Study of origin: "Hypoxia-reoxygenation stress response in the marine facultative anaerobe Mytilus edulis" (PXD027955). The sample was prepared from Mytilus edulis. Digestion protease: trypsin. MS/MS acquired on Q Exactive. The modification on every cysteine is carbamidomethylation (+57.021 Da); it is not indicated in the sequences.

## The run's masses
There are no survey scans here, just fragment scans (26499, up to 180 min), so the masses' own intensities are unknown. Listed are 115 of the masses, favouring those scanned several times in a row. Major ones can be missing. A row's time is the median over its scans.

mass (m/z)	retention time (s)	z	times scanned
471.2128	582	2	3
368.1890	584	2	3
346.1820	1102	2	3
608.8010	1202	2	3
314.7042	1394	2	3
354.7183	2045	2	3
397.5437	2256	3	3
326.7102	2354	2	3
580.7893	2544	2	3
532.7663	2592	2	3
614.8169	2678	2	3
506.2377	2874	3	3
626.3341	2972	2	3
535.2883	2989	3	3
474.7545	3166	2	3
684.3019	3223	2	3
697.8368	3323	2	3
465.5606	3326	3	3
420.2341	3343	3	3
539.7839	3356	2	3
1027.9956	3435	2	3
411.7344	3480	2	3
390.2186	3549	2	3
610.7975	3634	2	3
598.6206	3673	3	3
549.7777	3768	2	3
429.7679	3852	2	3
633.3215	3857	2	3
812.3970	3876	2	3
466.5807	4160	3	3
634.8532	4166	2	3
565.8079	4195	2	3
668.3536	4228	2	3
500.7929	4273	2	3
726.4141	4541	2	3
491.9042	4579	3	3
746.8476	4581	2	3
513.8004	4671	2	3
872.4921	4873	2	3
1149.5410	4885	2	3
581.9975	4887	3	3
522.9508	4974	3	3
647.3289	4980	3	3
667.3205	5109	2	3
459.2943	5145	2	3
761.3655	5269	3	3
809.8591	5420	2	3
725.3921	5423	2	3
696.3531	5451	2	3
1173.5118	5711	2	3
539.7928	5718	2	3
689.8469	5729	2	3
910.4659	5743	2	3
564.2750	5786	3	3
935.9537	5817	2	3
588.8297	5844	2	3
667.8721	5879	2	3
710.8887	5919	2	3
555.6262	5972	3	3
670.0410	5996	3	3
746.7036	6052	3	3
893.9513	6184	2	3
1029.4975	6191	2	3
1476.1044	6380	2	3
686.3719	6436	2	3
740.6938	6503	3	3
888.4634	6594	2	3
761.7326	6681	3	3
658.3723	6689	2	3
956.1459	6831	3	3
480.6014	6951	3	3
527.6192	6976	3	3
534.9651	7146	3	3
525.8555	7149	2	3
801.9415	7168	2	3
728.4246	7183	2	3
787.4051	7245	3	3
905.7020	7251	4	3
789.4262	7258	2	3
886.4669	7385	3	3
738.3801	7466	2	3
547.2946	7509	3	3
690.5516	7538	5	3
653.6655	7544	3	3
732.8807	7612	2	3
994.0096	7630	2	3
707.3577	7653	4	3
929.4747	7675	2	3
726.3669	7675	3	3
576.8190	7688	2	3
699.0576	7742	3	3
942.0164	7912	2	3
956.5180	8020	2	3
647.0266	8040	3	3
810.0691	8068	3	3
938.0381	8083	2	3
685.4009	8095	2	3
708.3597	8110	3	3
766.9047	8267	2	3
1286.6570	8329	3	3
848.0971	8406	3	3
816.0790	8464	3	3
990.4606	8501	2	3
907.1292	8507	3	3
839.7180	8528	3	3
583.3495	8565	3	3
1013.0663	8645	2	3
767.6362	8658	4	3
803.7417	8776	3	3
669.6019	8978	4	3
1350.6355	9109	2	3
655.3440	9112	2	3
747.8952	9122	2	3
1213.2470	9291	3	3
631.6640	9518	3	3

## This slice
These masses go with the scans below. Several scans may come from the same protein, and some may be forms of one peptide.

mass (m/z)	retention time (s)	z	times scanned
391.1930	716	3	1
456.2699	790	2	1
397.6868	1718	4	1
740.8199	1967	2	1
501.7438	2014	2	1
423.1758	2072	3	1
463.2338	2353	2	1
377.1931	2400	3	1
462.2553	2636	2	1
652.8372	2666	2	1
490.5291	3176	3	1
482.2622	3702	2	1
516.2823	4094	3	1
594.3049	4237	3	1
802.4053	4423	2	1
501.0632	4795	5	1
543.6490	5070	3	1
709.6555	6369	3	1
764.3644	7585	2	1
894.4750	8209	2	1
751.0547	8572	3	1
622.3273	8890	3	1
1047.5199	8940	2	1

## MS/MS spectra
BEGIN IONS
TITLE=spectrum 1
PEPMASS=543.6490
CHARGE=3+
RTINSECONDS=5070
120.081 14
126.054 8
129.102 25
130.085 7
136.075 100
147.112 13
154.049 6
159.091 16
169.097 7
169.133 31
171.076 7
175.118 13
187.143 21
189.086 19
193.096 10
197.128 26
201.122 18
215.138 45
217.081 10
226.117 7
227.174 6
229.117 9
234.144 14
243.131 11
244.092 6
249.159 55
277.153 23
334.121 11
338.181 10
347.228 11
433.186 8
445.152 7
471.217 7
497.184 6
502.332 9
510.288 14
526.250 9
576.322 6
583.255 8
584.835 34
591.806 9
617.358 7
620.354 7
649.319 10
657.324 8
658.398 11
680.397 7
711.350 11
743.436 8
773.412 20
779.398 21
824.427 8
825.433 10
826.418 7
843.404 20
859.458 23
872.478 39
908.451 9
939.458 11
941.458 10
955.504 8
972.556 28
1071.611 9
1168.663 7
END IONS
Assignments: y1-H2O 129.102; y1-NH3 130.085; immonium Y 136.075; y1 147.112; a2 249.159; b2 277.153; internal-LNQD 471.217; y4 502.332; y10-NH3^2+ 576.322; y10^2+ 584.835; y5 617.358; y11^2+ 620.354; y7 859.458; y9 1071.611; y10 1168.663
ID: YLLAPVLNQDLNKK (confidence 0.99)
Source protein: protein-serine/threonine phosphatase (MEDL_37847, A0A8S3SSZ2)

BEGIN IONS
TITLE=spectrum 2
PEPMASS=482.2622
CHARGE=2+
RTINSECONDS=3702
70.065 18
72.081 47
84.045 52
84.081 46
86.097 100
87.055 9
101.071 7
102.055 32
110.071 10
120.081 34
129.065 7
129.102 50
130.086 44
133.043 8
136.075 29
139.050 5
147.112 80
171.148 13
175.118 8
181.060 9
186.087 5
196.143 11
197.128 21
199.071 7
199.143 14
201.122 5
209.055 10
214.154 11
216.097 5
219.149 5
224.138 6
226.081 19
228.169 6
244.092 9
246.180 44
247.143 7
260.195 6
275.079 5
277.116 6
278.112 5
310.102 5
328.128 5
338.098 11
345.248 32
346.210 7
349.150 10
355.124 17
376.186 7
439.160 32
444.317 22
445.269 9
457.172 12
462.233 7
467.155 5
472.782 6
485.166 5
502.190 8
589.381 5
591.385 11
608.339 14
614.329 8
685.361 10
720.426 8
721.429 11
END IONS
Assignments: immonium V 72.081; immonium E-H2O 84.045; immonium K-NH3 84.081; immonium N 87.055; a1 102.055; immonium F 120.081; y1-H2O 129.102; y1-NH3 130.086; y1 147.112; a2 216.097; b2-H2O 226.081; y2-H2O 228.169; b2 244.092; y2 246.180; y3 345.248; internal-FVV 346.210; b3-H2O 355.124; internal-EFV 376.186; y4 444.317; b4-H2O 502.190; y5 591.385; y6 720.426
ID: ENEFVVVK (confidence 0.99)
Source protein: FERMT2 (MEDL_4522, A0A8S3PYD6)

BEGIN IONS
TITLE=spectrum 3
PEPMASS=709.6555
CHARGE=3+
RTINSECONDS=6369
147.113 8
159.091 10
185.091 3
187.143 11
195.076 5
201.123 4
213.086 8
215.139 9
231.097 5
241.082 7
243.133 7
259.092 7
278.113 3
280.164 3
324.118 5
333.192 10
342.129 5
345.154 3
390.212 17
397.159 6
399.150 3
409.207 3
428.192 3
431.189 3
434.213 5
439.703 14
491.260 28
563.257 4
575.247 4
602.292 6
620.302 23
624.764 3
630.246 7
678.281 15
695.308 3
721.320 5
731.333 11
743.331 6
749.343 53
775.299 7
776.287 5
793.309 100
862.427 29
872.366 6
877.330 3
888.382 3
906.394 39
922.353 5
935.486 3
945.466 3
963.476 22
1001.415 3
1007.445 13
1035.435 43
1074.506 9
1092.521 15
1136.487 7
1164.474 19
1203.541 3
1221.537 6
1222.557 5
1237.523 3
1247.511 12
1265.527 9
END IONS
Assignments: y1 147.113; immonium W 159.091; internal-TL-CO 187.143; internal-ET-H2O 213.086; internal-TL 215.139; internal-ET 231.097; internal-EE-H2O 241.082; internal-LE 243.133; internal-EE 259.092; b2 278.113; y2 333.192; internal-TGW 345.154; y3 390.212; b6^2+ 397.159; b3 434.213; y4 491.260; b4 563.257; y5-H2O 602.292; y5 620.302; b5 678.281; y6-H2O 731.333; y6 749.343; b6-H2O 775.299; b6-NH3 776.287; b6 793.309; y7 862.427; b7-H2O 888.382; b7 906.394; y8-H2O 945.466; y8 963.476; a8 1007.445; b8 1035.435; y9-H2O 1074.506; y9 1092.521; a9 1136.487; b9 1164.474; y10-H2O 1203.541; a10 1237.523; b10-H2O 1247.511; b10 1265.527
ID: YNREDDLEETLEETGWK (confidence 0.99)
Source protein: Transmembrane 9 superfamily member (MEDL_4754, A0A8S3Q2D0)

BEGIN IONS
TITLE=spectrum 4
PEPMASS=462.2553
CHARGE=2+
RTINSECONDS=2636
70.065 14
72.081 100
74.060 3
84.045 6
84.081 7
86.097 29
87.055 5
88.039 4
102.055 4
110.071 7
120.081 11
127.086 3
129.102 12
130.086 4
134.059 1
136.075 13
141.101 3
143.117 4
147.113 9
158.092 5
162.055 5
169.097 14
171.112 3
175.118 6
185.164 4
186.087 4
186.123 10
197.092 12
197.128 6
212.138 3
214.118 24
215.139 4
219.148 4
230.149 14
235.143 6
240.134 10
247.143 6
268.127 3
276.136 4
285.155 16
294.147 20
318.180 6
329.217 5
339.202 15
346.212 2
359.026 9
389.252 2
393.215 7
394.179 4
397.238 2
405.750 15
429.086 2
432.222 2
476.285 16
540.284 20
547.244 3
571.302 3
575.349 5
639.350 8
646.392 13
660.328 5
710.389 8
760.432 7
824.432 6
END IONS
Assignments: immonium V 72.081; immonium K-NH3 84.081; immonium N 87.055; immonium F 120.081; y1-H2O 129.102; y1-NH3 130.086; internal-AV-CO 143.117; y1 147.113; internal-NA-CO 158.092; internal-AV 171.112; internal-NA 186.087; a2 186.123; b2-NH3 197.092; b2 214.118; internal-VF-CO 219.148; y2-CH4SO 230.149; internal-VF 247.143; b3-NH3 268.127; y2-H2O 276.136; b3 285.155; y2 294.147; internal-AVF 318.180; y3-CH4SO 329.217; internal-VFV 346.212; y3 393.215; internal-FVM(ox) 394.179; internal-NAVF 432.222; y4-CH4SO 476.285; y4 540.284; y5 639.350; y6-CH4SO 646.392; y6 710.389; y7-CH4SO 760.432; y7 824.432
ID: VNAVFVM(ox)K (confidence 0.99)
Source protein: Malectin-B,Malectin-A,Malectin (MEDL_4312, A0A8S3Q367)

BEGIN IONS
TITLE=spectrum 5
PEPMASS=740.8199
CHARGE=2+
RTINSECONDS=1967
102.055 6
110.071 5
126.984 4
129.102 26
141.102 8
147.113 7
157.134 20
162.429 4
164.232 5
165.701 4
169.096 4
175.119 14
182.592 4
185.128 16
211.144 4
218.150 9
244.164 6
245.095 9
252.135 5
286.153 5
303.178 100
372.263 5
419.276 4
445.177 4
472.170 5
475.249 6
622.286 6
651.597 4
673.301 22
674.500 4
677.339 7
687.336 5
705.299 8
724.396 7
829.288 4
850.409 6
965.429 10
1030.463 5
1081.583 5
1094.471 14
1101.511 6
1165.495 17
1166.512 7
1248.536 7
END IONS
Assignments: immonium E 102.055; y1-H2O 129.102; a2 141.102; y1 147.113; b2 169.096; y2 218.150; b3-CH4SO 252.135; internal-PM(ox)AE 445.177; y4 475.249; y5 622.286; y12-CH4SO^2+ 673.301; y12^2+ 705.299; y7 850.409; y8 965.429; y9-CH4SO 1030.463; y9 1094.471; y10-CH4SO 1101.511; y10 1165.495; y11-CH4SO 1248.536
ID: APM(ox)AEDVEM(ox)EQAK (confidence 0.99)
Source protein: SHSP domain-containing protein (MEDL_17810, A0A8S3R846)

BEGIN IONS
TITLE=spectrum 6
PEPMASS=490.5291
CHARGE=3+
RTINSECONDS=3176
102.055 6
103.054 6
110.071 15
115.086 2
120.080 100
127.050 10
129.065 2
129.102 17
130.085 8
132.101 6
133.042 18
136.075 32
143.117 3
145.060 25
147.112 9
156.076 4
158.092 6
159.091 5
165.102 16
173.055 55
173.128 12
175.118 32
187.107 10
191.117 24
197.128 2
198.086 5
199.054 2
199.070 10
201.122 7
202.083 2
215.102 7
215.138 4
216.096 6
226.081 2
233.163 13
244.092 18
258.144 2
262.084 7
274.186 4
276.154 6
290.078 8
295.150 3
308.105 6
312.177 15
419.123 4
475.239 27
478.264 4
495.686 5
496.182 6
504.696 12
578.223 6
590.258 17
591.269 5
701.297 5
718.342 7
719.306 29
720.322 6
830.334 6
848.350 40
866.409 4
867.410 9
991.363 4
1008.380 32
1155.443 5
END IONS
Assignments: immonium E 102.055; immonium H 110.071; immonium F 120.080; internal-GA 129.065; immonium C(cam) 133.042; immonium Y 136.075; a2 145.060; y1-NH3 158.092; b2 173.055; y1 175.118; a3 216.096; b3-H2O 226.081; b3 244.092; internal-CE-CO 262.084; internal-CE 290.078; y2-NH3 295.150; internal-FC 308.105; y2 312.177; internal-CEE 419.123; y3 475.239; y7-H2O^2+ 495.686; y7-NH3^2+ 496.182; y7^2+ 504.696; y8^2+ 578.223; y4 590.258; y5-H2O 701.297; y5 719.306; y6-H2O 830.334; y6 848.350; y7-NH3 991.363; y7 1008.380; y8 1155.443
ID: DGAAFCEEDYHR (confidence 0.99)
Source protein: PXN (MEDL_15330, A0A8S3R120)

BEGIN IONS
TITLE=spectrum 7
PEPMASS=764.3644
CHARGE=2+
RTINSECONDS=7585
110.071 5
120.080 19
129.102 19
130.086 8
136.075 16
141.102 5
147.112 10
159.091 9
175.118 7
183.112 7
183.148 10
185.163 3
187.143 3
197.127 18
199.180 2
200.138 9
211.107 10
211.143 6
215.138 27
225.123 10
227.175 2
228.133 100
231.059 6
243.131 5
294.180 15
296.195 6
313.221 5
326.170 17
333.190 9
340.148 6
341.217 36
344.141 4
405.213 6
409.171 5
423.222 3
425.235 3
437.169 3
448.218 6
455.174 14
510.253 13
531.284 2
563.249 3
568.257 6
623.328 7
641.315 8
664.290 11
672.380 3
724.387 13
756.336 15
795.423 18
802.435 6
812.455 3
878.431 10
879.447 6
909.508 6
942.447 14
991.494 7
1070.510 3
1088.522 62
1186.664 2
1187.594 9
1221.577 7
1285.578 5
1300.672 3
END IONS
Assignments: immonium F 120.080; y1-H2O 129.102; y1-NH3 130.086; y1 147.112; a2 215.138; b2-H2O 225.123; b2 243.131; y2 294.180; b3-H2O 340.148; internal-LDD 344.141; y3-H2O 405.213; y3 423.222; b4-H2O 455.174; y4 510.253; b5-H2O 568.257; y5 623.328; y6 724.387; y7 795.423; y8 942.447; y11 1285.578
ID: ELDDLM(ox)ATLSEFK (confidence 0.99)
Source protein: PXN (MEDL_15330, A0A8S3R120)

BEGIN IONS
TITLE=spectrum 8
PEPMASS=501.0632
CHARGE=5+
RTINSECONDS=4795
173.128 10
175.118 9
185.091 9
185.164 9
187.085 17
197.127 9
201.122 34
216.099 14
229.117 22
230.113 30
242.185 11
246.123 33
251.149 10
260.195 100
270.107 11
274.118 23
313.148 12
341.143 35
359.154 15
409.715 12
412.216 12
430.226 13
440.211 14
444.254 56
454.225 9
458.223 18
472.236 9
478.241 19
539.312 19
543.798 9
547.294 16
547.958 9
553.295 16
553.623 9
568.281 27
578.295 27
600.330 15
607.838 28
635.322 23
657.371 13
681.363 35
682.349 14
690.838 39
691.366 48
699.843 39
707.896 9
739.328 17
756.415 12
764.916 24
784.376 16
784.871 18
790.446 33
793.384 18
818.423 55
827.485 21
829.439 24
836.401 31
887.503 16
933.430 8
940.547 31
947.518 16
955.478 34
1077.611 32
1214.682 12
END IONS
Assignments: a2 201.122; b2 229.117; internal-TGA 230.113; y2-H2O 242.185; y2 260.195; internal-PGAD 341.143; internal-ETGA 359.154; a5 430.226; b5-H2O 440.211; internal-PGADI 454.225; b5 458.223; y10^2+ 539.312; y15^3+ 553.295; y6 600.330; y11^2+ 607.838; y12^2+ 657.371; y13^2+ 707.896; y14^2+ 764.916; y15^2+ 829.439; y9 940.547; y10 1077.611
ID: VETGALSWENTVHHIARPGADIK (confidence 0.99)
Source protein: EMC1 (MEDL_25036, A0A8S3RR53)

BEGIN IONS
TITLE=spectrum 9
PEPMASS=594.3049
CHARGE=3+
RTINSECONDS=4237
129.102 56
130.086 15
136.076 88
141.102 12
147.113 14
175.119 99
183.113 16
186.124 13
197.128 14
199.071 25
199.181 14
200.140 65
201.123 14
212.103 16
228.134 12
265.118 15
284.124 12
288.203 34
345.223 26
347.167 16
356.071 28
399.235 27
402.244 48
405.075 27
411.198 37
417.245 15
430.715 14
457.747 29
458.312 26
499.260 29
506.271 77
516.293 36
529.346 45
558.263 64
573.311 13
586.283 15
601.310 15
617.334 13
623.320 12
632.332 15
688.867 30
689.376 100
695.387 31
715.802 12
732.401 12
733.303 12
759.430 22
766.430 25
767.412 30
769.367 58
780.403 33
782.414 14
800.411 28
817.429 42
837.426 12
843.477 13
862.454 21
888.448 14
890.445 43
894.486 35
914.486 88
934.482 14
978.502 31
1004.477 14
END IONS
Assignments: y1 175.119; y3 345.223; b4 411.198; y8^2+ 457.747; y4 458.312; y9^2+ 506.271; y5 529.346; b5 558.263; y6 689.376; b7 769.367; y7-NH3 800.411; y7 817.429; precursor^2+ 890.445; y8 914.486
ID: TTAHFPNPPQCAILGR via the M+1 peak (confidence 0.99)
Source protein: EMC1 (MEDL_25036, A0A8S3RR53)

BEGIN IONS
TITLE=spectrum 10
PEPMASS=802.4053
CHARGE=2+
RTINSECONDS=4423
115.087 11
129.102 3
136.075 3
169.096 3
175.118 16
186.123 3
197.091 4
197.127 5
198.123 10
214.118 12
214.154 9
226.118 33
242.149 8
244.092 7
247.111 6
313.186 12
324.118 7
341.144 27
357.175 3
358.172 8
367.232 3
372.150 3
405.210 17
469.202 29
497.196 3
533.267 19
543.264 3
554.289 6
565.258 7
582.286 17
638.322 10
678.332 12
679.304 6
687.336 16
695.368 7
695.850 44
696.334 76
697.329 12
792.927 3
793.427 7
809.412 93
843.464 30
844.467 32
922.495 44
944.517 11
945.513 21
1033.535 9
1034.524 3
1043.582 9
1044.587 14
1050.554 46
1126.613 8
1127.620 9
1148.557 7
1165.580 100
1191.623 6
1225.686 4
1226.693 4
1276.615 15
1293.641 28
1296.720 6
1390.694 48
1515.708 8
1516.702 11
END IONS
Assignments: immonium Y 136.075; y1 175.118; a2 186.123; b2-NH3 197.091; internal-PQ-CO 198.123; b2 214.118; internal-QI-CO 214.154; internal-PQ 226.118; internal-QI 242.149; internal-QD 244.092; internal-PQD 341.144; internal-DQI 357.175; internal-QDQ 372.150; y3 405.210; internal-PQDQ 469.202; y4 533.267; internal-PQDQI 582.286; y10-H2O^2+ 638.322; y5-NH3 679.304; y11-NH3^2+ 687.336; internal-PQDQIL 695.368; y11^2+ 695.850; y5 696.334; y6 809.412; y7 922.495; y8-NH3 1033.535; y8 1050.554; y9-NH3 1148.557; y9 1165.580; y10-NH3 1276.615; y10 1293.641; y11 1390.694
ID: VNPQDQILYQTER (confidence 0.99)
Source protein: Malectin-B,Malectin-A,Malectin (MEDL_4312, A0A8S3Q367)

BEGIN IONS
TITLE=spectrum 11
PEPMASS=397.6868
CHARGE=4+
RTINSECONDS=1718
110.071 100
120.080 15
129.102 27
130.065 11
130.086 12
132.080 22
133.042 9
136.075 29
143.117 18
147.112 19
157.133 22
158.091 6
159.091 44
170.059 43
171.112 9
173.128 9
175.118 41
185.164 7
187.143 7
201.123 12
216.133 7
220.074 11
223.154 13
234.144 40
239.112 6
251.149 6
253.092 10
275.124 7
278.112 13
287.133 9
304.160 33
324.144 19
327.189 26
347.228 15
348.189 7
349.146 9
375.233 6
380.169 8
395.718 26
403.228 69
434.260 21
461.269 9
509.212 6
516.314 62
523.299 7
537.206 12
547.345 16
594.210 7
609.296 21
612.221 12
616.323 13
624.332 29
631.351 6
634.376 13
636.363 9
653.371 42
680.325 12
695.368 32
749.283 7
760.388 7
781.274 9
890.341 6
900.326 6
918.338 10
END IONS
Assignments: immonium H 110.071; y1-NH3 158.091; immonium W 159.091; y1 175.118; internal-HI-CO 223.154; internal-HT 239.112; internal-HI 251.149; internal-DH 253.092; internal-HH 275.124; y2-NH3 287.133; y2 304.160; b2 324.144; y5^2+ 327.189; y6^2+ 395.718; y3 403.228; y4 516.314; y5 653.371
ID: WHTEEDHHIVER (confidence 0.99)
Source protein: Protein SSUH2 homolog (MEDL_4094, A0A8S3Q1J0)

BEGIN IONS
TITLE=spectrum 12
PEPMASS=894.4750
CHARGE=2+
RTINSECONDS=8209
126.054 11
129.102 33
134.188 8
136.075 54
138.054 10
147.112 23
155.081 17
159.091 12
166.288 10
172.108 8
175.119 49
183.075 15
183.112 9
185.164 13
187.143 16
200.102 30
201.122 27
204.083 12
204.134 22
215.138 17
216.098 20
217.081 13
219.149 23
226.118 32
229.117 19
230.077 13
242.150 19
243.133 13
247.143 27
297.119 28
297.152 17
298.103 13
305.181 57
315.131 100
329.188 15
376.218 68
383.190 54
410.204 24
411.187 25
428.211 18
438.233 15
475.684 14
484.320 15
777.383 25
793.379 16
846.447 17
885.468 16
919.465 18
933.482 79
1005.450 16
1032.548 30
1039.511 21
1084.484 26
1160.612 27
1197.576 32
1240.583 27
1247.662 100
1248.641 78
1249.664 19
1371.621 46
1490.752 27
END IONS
Assignments: y1-H2O 129.102; y1 147.112; a2 172.108; b2-NH3 183.075; internal-LS-H2O 183.112; b2 200.102; internal-LS 201.122; y2 204.134; internal-EL-CO 215.138; internal-SQ 216.098; internal-DL 229.117; internal-EL 243.133; b3-H2O 297.119; b3-NH3 298.103; y3 305.181; b3 315.131; y4 376.218; b4-H2O 410.204; b4-NH3 411.187; b4 428.211; y8 846.447; precursor-H2O^2+ 885.468; y9 933.482; y10 1032.548; b10-H2O 1039.511; y11 1160.612; y12 1247.662
ID: QADLLSQVSDELIATGK (confidence 0.99)
Source protein: Opine dehydrogenase,Octopine dehydrogenase,Tauropine dehydrogenase (MEDL_67413, A0A8S3VIG3)

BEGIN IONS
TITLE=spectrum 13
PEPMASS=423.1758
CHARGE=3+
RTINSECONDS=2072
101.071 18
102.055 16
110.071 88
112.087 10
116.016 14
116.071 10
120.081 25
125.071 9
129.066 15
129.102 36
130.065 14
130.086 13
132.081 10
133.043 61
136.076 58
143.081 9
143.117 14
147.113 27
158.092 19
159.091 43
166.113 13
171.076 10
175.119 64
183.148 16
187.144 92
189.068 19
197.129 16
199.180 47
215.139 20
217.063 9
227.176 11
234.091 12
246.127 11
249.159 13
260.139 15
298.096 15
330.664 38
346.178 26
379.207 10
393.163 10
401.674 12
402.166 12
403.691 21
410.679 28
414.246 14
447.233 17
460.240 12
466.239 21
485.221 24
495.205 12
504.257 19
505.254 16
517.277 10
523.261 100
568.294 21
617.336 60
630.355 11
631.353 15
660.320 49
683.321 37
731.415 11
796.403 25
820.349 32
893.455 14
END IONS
Assignments: immonium H 110.071; immonium R-NH3 112.087; immonium F 120.081; a1 133.043; y1-NH3 158.092; immonium W 159.091; y1 175.119; a2 234.091; internal-CH 298.096; y6^2+ 330.664; y3 379.207; y7-H2O^2+ 401.674; y7-NH3^2+ 402.166; y7^2+ 410.679; y4 466.239; y8-NH3^2+ 495.205; y5-H2O 505.254; y5 523.261; y6 660.320; y7 820.349
ID: CTWCHGSGFR (confidence 0.99)
Source protein: Protein SSUH2 homolog (MEDL_4094, A0A8S3Q1J0)

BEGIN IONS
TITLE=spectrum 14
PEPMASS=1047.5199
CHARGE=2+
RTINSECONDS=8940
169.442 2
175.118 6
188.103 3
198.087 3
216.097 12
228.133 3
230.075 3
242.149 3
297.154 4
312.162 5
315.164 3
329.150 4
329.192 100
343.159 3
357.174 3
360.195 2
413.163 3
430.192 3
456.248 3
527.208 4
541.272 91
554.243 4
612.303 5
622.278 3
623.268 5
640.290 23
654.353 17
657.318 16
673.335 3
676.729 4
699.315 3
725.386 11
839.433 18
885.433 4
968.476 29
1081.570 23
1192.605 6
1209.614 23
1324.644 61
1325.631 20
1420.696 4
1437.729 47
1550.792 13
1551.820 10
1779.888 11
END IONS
Assignments: y1 175.118; a2 188.103; b2-H2O 198.087; b2 216.097; internal-NL 228.133; internal-DN 230.075; internal-QL 242.149; b3-H2O 297.154; y3-NH3 312.162; b3 315.164; y3 329.192; internal-DNL 343.159; internal-LDQ 357.174; b4-NH3 413.163; b4 430.192; b5-NH3 527.208; y5 541.272; b6-NH3 640.290; y6 654.353; b6 657.318; y7 725.386; y8 839.433; b8 885.433; y9 968.476; y10 1081.570; y11 1209.614; y12 1324.644; y13-NH3 1420.696; y13 1437.729; y16 1779.888
ID: NTVDNLLDQLENALPDGPR (confidence 0.90)
Source protein: PXN (MEDL_15330, A0A8S3R120)

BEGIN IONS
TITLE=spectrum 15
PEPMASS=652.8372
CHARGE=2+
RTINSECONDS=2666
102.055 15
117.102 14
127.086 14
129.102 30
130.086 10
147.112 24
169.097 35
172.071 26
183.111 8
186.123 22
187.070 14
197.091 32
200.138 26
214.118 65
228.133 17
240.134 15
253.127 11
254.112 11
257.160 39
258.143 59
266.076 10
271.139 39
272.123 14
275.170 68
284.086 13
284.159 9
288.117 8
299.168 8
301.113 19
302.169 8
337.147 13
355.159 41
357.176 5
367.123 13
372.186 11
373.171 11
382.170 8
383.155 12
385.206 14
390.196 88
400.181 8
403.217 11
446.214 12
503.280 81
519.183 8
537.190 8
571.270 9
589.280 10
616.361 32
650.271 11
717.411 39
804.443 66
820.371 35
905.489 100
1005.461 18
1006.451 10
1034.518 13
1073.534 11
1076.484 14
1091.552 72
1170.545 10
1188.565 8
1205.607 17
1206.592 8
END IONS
Assignments: immonium E 102.055; y1-H2O 129.102; y1-NH3 130.086; y1 147.112; internal-NG 172.071; a2 186.123; internal-GE 187.070; b2-NH3 197.091; b2 214.118; b3-H2O 253.127; b3-NH3 254.112; y2-H2O 257.160; y2-NH3 258.143; b3 271.139; y2 275.170; internal-STI-H2O 284.159; internal-GET 288.117; internal-NGE 301.113; internal-STI 302.169; internal-IDQ 357.176; y3-H2O 372.186; y3-NH3 373.171; b4-H2O 382.170; b4-NH3 383.155; y3 390.196; b4 400.181; internal-TSTI 403.217; y4 503.280; y5 616.361; y6 717.411; y7 804.443; y8 905.489; y10-H2O 1073.534; y10 1091.552; y11-NH3 1188.565
ID: VNGETSTIIDQK (confidence 0.99)
Source protein: Malectin-B,Malectin-A,Malectin (MEDL_4312, A0A8S3Q367)

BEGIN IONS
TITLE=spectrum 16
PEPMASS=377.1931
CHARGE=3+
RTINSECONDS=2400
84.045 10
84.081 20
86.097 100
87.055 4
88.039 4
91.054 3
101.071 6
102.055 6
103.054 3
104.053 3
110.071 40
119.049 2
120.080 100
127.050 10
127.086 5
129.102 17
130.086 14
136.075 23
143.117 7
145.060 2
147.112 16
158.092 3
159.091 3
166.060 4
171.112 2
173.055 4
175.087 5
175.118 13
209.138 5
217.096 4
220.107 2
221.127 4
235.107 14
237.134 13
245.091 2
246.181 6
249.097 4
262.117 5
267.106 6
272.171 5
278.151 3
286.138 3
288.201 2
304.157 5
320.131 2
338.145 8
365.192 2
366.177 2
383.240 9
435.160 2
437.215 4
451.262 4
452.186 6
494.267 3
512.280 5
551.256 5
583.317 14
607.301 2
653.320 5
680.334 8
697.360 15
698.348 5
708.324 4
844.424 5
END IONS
Assignments: immonium E-H2O 84.045; immonium K-NH3 84.081; immonium L/I 86.097; immonium N 87.055; immonium D 88.039; immonium E 102.055; immonium H 110.071; immonium F 120.080; y1-H2O 129.102; y1-NH3 130.086; a2 143.117; internal-GD-CO 145.060; y1 147.112; b2 171.112; internal-GD 173.055; internal-HV-CO 209.138; internal-HV 237.134; y2 246.181; internal-EH-H2O 249.097; internal-FN 262.117; internal-EH 267.106; b3 286.138; internal-AEH 338.145; internal-EHV 366.177; y3 383.240; internal-AEHV 437.215; internal-NAEH 452.186; y4-H2O 494.267; y4 512.280; y5 583.317; y6-NH3 680.334; y6 697.360; y7 844.424
ID: IGDFNAEHVK (confidence 0.99)
Source protein: SHSP domain-containing protein (MEDL_17810, A0A8S3R846)

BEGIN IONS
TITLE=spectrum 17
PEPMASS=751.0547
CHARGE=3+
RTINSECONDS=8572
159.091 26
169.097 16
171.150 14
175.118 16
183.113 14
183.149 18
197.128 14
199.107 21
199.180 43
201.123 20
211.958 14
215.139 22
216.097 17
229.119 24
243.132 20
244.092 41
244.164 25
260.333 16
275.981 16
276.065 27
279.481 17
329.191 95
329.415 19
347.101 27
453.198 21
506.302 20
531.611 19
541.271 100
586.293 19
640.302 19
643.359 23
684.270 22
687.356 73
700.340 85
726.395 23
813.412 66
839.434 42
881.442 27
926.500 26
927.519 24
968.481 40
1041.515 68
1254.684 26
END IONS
Assignments: y1 175.118; internal-TV-H2O 183.113; internal-TV 201.123; internal-LE-CO 215.139; internal-NT 216.097; internal-LD 229.119; internal-LE 243.132; internal-DQ 244.092; y3 329.191; y5 541.271; b5 586.293; b6 700.340; b7 813.412; y8 839.434; y16-H2O^2+ 881.442; b8 926.500; y9 968.481; b9 1041.515
ID: RNTVDNLLDQLENALPDGPR via the M+1 peak (confidence 0.99)
Source protein: PXN (MEDL_15330, A0A8S3R120)

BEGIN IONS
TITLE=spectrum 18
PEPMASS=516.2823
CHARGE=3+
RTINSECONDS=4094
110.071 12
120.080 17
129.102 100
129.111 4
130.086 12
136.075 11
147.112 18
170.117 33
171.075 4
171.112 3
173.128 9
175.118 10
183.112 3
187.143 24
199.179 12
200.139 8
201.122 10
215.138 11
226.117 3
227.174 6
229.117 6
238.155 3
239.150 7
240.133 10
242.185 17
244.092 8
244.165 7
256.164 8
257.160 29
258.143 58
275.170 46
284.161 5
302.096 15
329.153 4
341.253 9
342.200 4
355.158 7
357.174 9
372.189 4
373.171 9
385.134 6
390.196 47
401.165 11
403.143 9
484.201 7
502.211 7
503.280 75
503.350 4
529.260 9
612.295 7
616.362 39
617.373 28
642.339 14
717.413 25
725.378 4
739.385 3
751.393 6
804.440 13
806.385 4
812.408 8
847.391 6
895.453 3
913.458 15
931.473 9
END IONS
Relative to scan 15, this peptide measures about 242.17 Da heavier. Recurring here: scan 15's y1, y2, y3, y4, y5, y6 and y7. Moved by the same mass: scan 15's b4 to 642.339 (b6 here).
Assignments: y1-H2O 129.102; y1-NH3 130.086; y1 147.112; internal-TI-CO 187.143; internal-II-CO 199.179; internal-ID-CO 201.122; internal-TI 215.138; internal-II 227.174; internal-ID 229.117; b2 242.185; internal-DQ 244.092; y2-H2O 257.160; y2-NH3 258.143; y2 275.170; internal-N(deam)GE 302.096; b3 341.253; internal-IID 342.200; internal-IDQ 357.174; y3-H2O 372.189; y3-NH3 373.171; y3 390.196; internal-VN(deam)GE 401.165; internal-N(deam)GET 403.143; y4 503.280; y5 616.362; b6 642.339; y6 717.413; b7-H2O 725.378; y7 804.440; b8-H2O 812.408; b9-H2O 913.458; b9 931.473
ID: LKVN(deam)GETSTIIDQK (confidence 0.75)
Source protein: Malectin-B,Malectin-A,Malectin (MEDL_4312, A0A8S3Q367), if the peptide is right

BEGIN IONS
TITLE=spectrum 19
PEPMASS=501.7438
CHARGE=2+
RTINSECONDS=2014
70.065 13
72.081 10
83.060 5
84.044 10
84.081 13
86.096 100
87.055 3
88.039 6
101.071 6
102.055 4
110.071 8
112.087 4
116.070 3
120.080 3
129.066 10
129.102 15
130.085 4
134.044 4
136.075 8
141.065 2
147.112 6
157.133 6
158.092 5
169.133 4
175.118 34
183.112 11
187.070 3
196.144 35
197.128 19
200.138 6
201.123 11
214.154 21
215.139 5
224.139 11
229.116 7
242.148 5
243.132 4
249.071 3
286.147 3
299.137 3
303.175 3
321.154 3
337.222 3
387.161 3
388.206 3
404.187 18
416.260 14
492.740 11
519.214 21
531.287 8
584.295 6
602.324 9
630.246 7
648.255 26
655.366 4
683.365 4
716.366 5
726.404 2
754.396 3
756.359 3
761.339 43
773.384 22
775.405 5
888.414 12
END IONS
Assignments: immonium E-H2O 84.044; immonium L/I 86.096; immonium N 87.055; immonium D 88.039; a1 101.071; immonium E 102.055; immonium R-NH3 112.087; y1-NH3 158.092; y1 175.118; a2 214.154; internal-LE-CO 215.139; b2-H2O 224.139; b2 242.148; internal-LE 243.132; b3-H2O 337.222; y3-NH3 387.161; y3 404.187; precursor-H2O^2+ 492.740; y4 519.214; y5-H2O 630.246; y5 648.255; y6 761.339
ID: QILEDNDR (confidence 0.99)
Source protein: EMC1 (MEDL_25036, A0A8S3RR53)
Likely co-fragmented peptide: LDGNADLQR, charge 2, m/z 501.25; its peaks: b2 229.116; y2 303.175; y3 416.260; y4 531.287; y5 602.324; y6 716.366; y7 773.384; y8 888.414

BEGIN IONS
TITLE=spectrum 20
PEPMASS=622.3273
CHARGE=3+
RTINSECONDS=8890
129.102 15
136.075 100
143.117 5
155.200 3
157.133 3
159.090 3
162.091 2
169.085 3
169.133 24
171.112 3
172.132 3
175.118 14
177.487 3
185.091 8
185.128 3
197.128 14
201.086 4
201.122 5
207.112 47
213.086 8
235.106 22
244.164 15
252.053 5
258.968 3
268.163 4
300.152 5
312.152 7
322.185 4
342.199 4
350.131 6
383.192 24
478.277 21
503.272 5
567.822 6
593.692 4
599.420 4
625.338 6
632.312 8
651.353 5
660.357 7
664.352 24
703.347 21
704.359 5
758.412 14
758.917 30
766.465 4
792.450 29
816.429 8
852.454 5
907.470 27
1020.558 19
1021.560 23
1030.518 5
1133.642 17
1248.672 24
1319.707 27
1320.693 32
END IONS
Assignments: immonium Y 136.075; internal-VA-CO 143.117; immonium W 159.090; internal-PV-CO 169.133; internal-VA 171.112; y1 175.118; internal-DP-CO 185.091; internal-PV 197.128; a2 207.112; internal-DP 213.086; b2 235.106; internal-PVA 268.163; internal-ADL 300.152; internal-DPV 312.152; y2 322.185; internal-DLL 342.199; b3 350.131; internal-ADPV 383.192; y4 478.277; y11-H2O^2+ 651.353; y11^2+ 660.357; y5 664.352; y13^2+ 758.412; y6 792.450; y7 907.470; y8 1020.558; y8 isotope 1021.560; y9 1133.642; y10 1248.672; y11 1319.707
ID: YADPVADLLDKWGVFR (confidence 0.99)
Source protein: protein-serine/threonine phosphatase (MEDL_37847, A0A8S3SSZ2)

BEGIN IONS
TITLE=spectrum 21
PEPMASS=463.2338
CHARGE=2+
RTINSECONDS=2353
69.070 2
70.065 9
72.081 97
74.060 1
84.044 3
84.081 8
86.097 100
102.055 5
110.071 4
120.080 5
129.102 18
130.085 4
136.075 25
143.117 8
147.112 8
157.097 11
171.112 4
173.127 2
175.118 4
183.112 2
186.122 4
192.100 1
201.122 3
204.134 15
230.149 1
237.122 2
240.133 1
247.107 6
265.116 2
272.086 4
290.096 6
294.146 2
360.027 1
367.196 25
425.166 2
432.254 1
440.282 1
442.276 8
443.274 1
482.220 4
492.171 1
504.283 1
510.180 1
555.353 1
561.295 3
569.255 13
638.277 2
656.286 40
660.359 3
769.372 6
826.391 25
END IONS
Assignments: immonium V 72.081; immonium K-NH3 84.081; immonium L/I 86.097; a2 129.102; y1-NH3 130.085; immonium Y 136.075; internal-GI-CO 143.117; y1 147.112; b2 157.097; internal-GI 171.112; internal-IS-CO 173.127; internal-IS-H2O 183.112; y2-H2O 186.122; internal-IS 201.122; y2 204.134; internal-SSD-H2O 272.086; internal-SSD 290.096; y3 367.196; y4 482.220; y5 569.255; y6-H2O 638.277; y6 656.286; y7 769.372; y8 826.391
ID: VGISSDYGK (confidence 0.99)
Source protein: Malectin-B,Malectin-A,Malectin (MEDL_4312, A0A8S3Q367)

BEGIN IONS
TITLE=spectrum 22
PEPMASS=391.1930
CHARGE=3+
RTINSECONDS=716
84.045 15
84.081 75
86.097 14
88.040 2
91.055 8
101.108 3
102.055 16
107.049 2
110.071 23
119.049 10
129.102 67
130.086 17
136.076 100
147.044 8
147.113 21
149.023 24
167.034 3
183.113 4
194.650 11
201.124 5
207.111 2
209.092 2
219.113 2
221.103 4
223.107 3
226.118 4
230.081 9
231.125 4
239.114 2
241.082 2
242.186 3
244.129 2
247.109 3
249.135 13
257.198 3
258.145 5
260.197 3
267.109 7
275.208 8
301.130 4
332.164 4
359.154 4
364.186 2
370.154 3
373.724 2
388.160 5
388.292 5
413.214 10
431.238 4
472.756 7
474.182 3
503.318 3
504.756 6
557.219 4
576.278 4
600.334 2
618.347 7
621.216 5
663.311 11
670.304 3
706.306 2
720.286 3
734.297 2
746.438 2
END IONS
Assignments: immonium K-NH3 84.081; immonium L/I 86.097; immonium D 88.040; immonium K 101.108; y1-H2O 129.102; y1-NH3 130.086; immonium Y 136.076; y1 147.113; y3^2+ 194.650; b2-CH4SO 247.109; y2-H2O 257.198; y2 275.208; internal-DKD 359.154; y6^2+ 373.724; y3 388.292; y7^2+ 431.238; y8-CH4SO^2+ 472.756; internal-DKDD 474.182; y4 503.318; y8^2+ 504.756; y5-H2O 600.334; y5 618.347; b6-CH4SO 720.286; y6 746.438
ID: YM(ox)DKDDLKK (confidence 0.99)
Source protein: FERMT2 (MEDL_4522, A0A8S3PYD6)

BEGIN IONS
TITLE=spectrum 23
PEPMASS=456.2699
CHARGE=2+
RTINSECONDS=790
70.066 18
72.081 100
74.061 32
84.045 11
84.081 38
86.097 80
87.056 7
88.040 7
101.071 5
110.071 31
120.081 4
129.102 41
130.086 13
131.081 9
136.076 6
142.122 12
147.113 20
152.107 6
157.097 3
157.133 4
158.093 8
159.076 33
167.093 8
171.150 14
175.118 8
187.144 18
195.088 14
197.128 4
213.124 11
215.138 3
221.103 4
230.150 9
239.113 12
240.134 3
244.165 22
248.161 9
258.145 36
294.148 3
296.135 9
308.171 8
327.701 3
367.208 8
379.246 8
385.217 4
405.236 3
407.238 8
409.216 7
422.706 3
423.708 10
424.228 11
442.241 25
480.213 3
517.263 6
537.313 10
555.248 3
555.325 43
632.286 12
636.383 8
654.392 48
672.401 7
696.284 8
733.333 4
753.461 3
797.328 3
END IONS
Assignments: immonium V 72.081; a1 74.061; immonium K-NH3 84.081; immonium L/I 86.097; immonium H 110.071; y1-H2O 129.102; y1-NH3 130.086; a2 131.081; y1 147.113; internal-GV 157.097; b2 159.076; internal-GH-CO 167.093; internal-GH 195.088; internal-HT-H2O 221.103; a3 230.150; internal-HT 239.113; b3-H2O 240.134; y2 248.161; b3 258.145; internal-GHT 296.135; internal-IGH 308.171; y6^2+ 327.701; y3-H2O 367.208; y3 385.217; internal-VIGH 407.238; internal-IGHT 409.216; y4-H2O 424.228; y4 442.241; y5-H2O 537.313; y5 555.325; y6-H2O 636.383; y6 654.392; y7 753.461
ID: TGVVIGHTK (confidence 0.95)
Source protein: Profilin (MEDL_16690, A0A8S3R2W4)

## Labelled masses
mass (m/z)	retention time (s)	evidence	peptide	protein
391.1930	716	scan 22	YM(ox)DKDDLKK	FERMT2 (A0A8S3PYD6)
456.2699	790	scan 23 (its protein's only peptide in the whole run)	TGVVIGHTK	Profilin (A0A8S3R2W4) (rests on one peptide)
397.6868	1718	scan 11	WHTEEDHHIVER	Protein SSUH2 homolog (A0A8S3Q1J0)
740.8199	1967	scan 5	APM(ox)AEDVEM(ox)EQAK	SHSP domain-containing protein (A0A8S3R846)
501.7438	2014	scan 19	QILEDNDR	EMC1 (A0A8S3RR53)
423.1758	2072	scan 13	CTWCHGSGFR	Protein SSUH2 homolog (A0A8S3Q1J0)
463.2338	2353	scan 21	VGISSDYGK	Malectin-B,Malectin-A,Malectin (A0A8S3Q367)
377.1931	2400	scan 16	IGDFNAEHVK	SHSP domain-containing protein (A0A8S3R846)
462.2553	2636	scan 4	VNAVFVM(ox)K	Malectin-B,Malectin-A,Malectin (A0A8S3Q367)
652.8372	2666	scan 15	VNGETSTIIDQK	Malectin-B,Malectin-A,Malectin (A0A8S3Q367)
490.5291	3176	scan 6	DGAAFCEEDYHR	PXN (A0A8S3R120)
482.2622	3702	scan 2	ENEFVVVK	FERMT2 (A0A8S3PYD6)
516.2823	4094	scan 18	LKVN(deam)GETSTIIDQK (uncertain)	Malectin-B,Malectin-A,Malectin (A0A8S3Q367), if the peptide is right
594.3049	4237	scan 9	TTAHFPNPPQCAILGR via the M+1 peak	EMC1 (A0A8S3RR53)
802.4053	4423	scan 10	VNPQDQILYQTER	Malectin-B,Malectin-A,Malectin (A0A8S3Q367)
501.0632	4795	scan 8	VETGALSWENTVHHIARPGADIK	EMC1 (A0A8S3RR53)
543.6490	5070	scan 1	YLLAPVLNQDLNKK	protein-serine/threonine phosphatase (A0A8S3SSZ2)
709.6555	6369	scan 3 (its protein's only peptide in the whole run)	YNREDDLEETLEETGWK	Transmembrane 9 superfamily member (A0A8S3Q2D0) (rests on one peptide)
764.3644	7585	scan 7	ELDDLM(ox)ATLSEFK	PXN (A0A8S3R120)
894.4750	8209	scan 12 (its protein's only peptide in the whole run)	QADLLSQVSDELIATGK	Opine dehydrogenase,Octopine dehydrogenase,Tauropine dehydrogenase (A0A8S3VIG3) (rests on one peptide)
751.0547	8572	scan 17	RNTVDNLLDQLENALPDGPR via the M+1 peak	PXN (A0A8S3R120)
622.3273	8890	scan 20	YADPVADLLDKWGVFR	protein-serine/threonine phosphatase (A0A8S3SSZ2)
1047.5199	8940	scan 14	NTVDNLLDQLENALPDGPR	PXN (A0A8S3R120)

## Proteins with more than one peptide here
- Scans 1 and 20: 2 peptides of protein-serine/threonine phosphatase (MEDL_37847, A0A8S3SSZ2). These scans cover residues 86-99 and 166-181 of its 271 residues.
- Scans 2 and 22: 2 peptides of FERMT2 (MEDL_4522, A0A8S3PYD6). These scans cover residues 132-140 and 281-288 of its 672 residues.
- Scans 4, 10, 15 and 21: 4 peptides of Malectin-B,Malectin-A,Malectin (MEDL_4312, A0A8S3Q367). These scans cover residues 71-79, 86-98, 176-187 and 202-209 of its 288 residues. Scan 18 may belong here too.
- Scans 5 and 16: 2 peptides of SHSP domain-containing protein (MEDL_17810, A0A8S3R846). These scans cover residues 63-72 and 227-239 of its 240 residues.
- Scans 6, 7, 14 and 17: 4 peptides of PXN (MEDL_15330, A0A8S3R120). These scans cover residues 41-60, 102-114 and 231-242 of its 422 residues.
- Scans 8, 9 and 19: 3 peptides of EMC1 (MEDL_25036, A0A8S3RR53). These scans cover residues 46-53, 81-103 and 533-548 of its 1463 residues.
- Scans 11 and 13: 2 peptides of Protein SSUH2 homolog (MEDL_4094, A0A8S3Q1J0). These scans cover residues 378-387 and 419-430 of its 534 residues.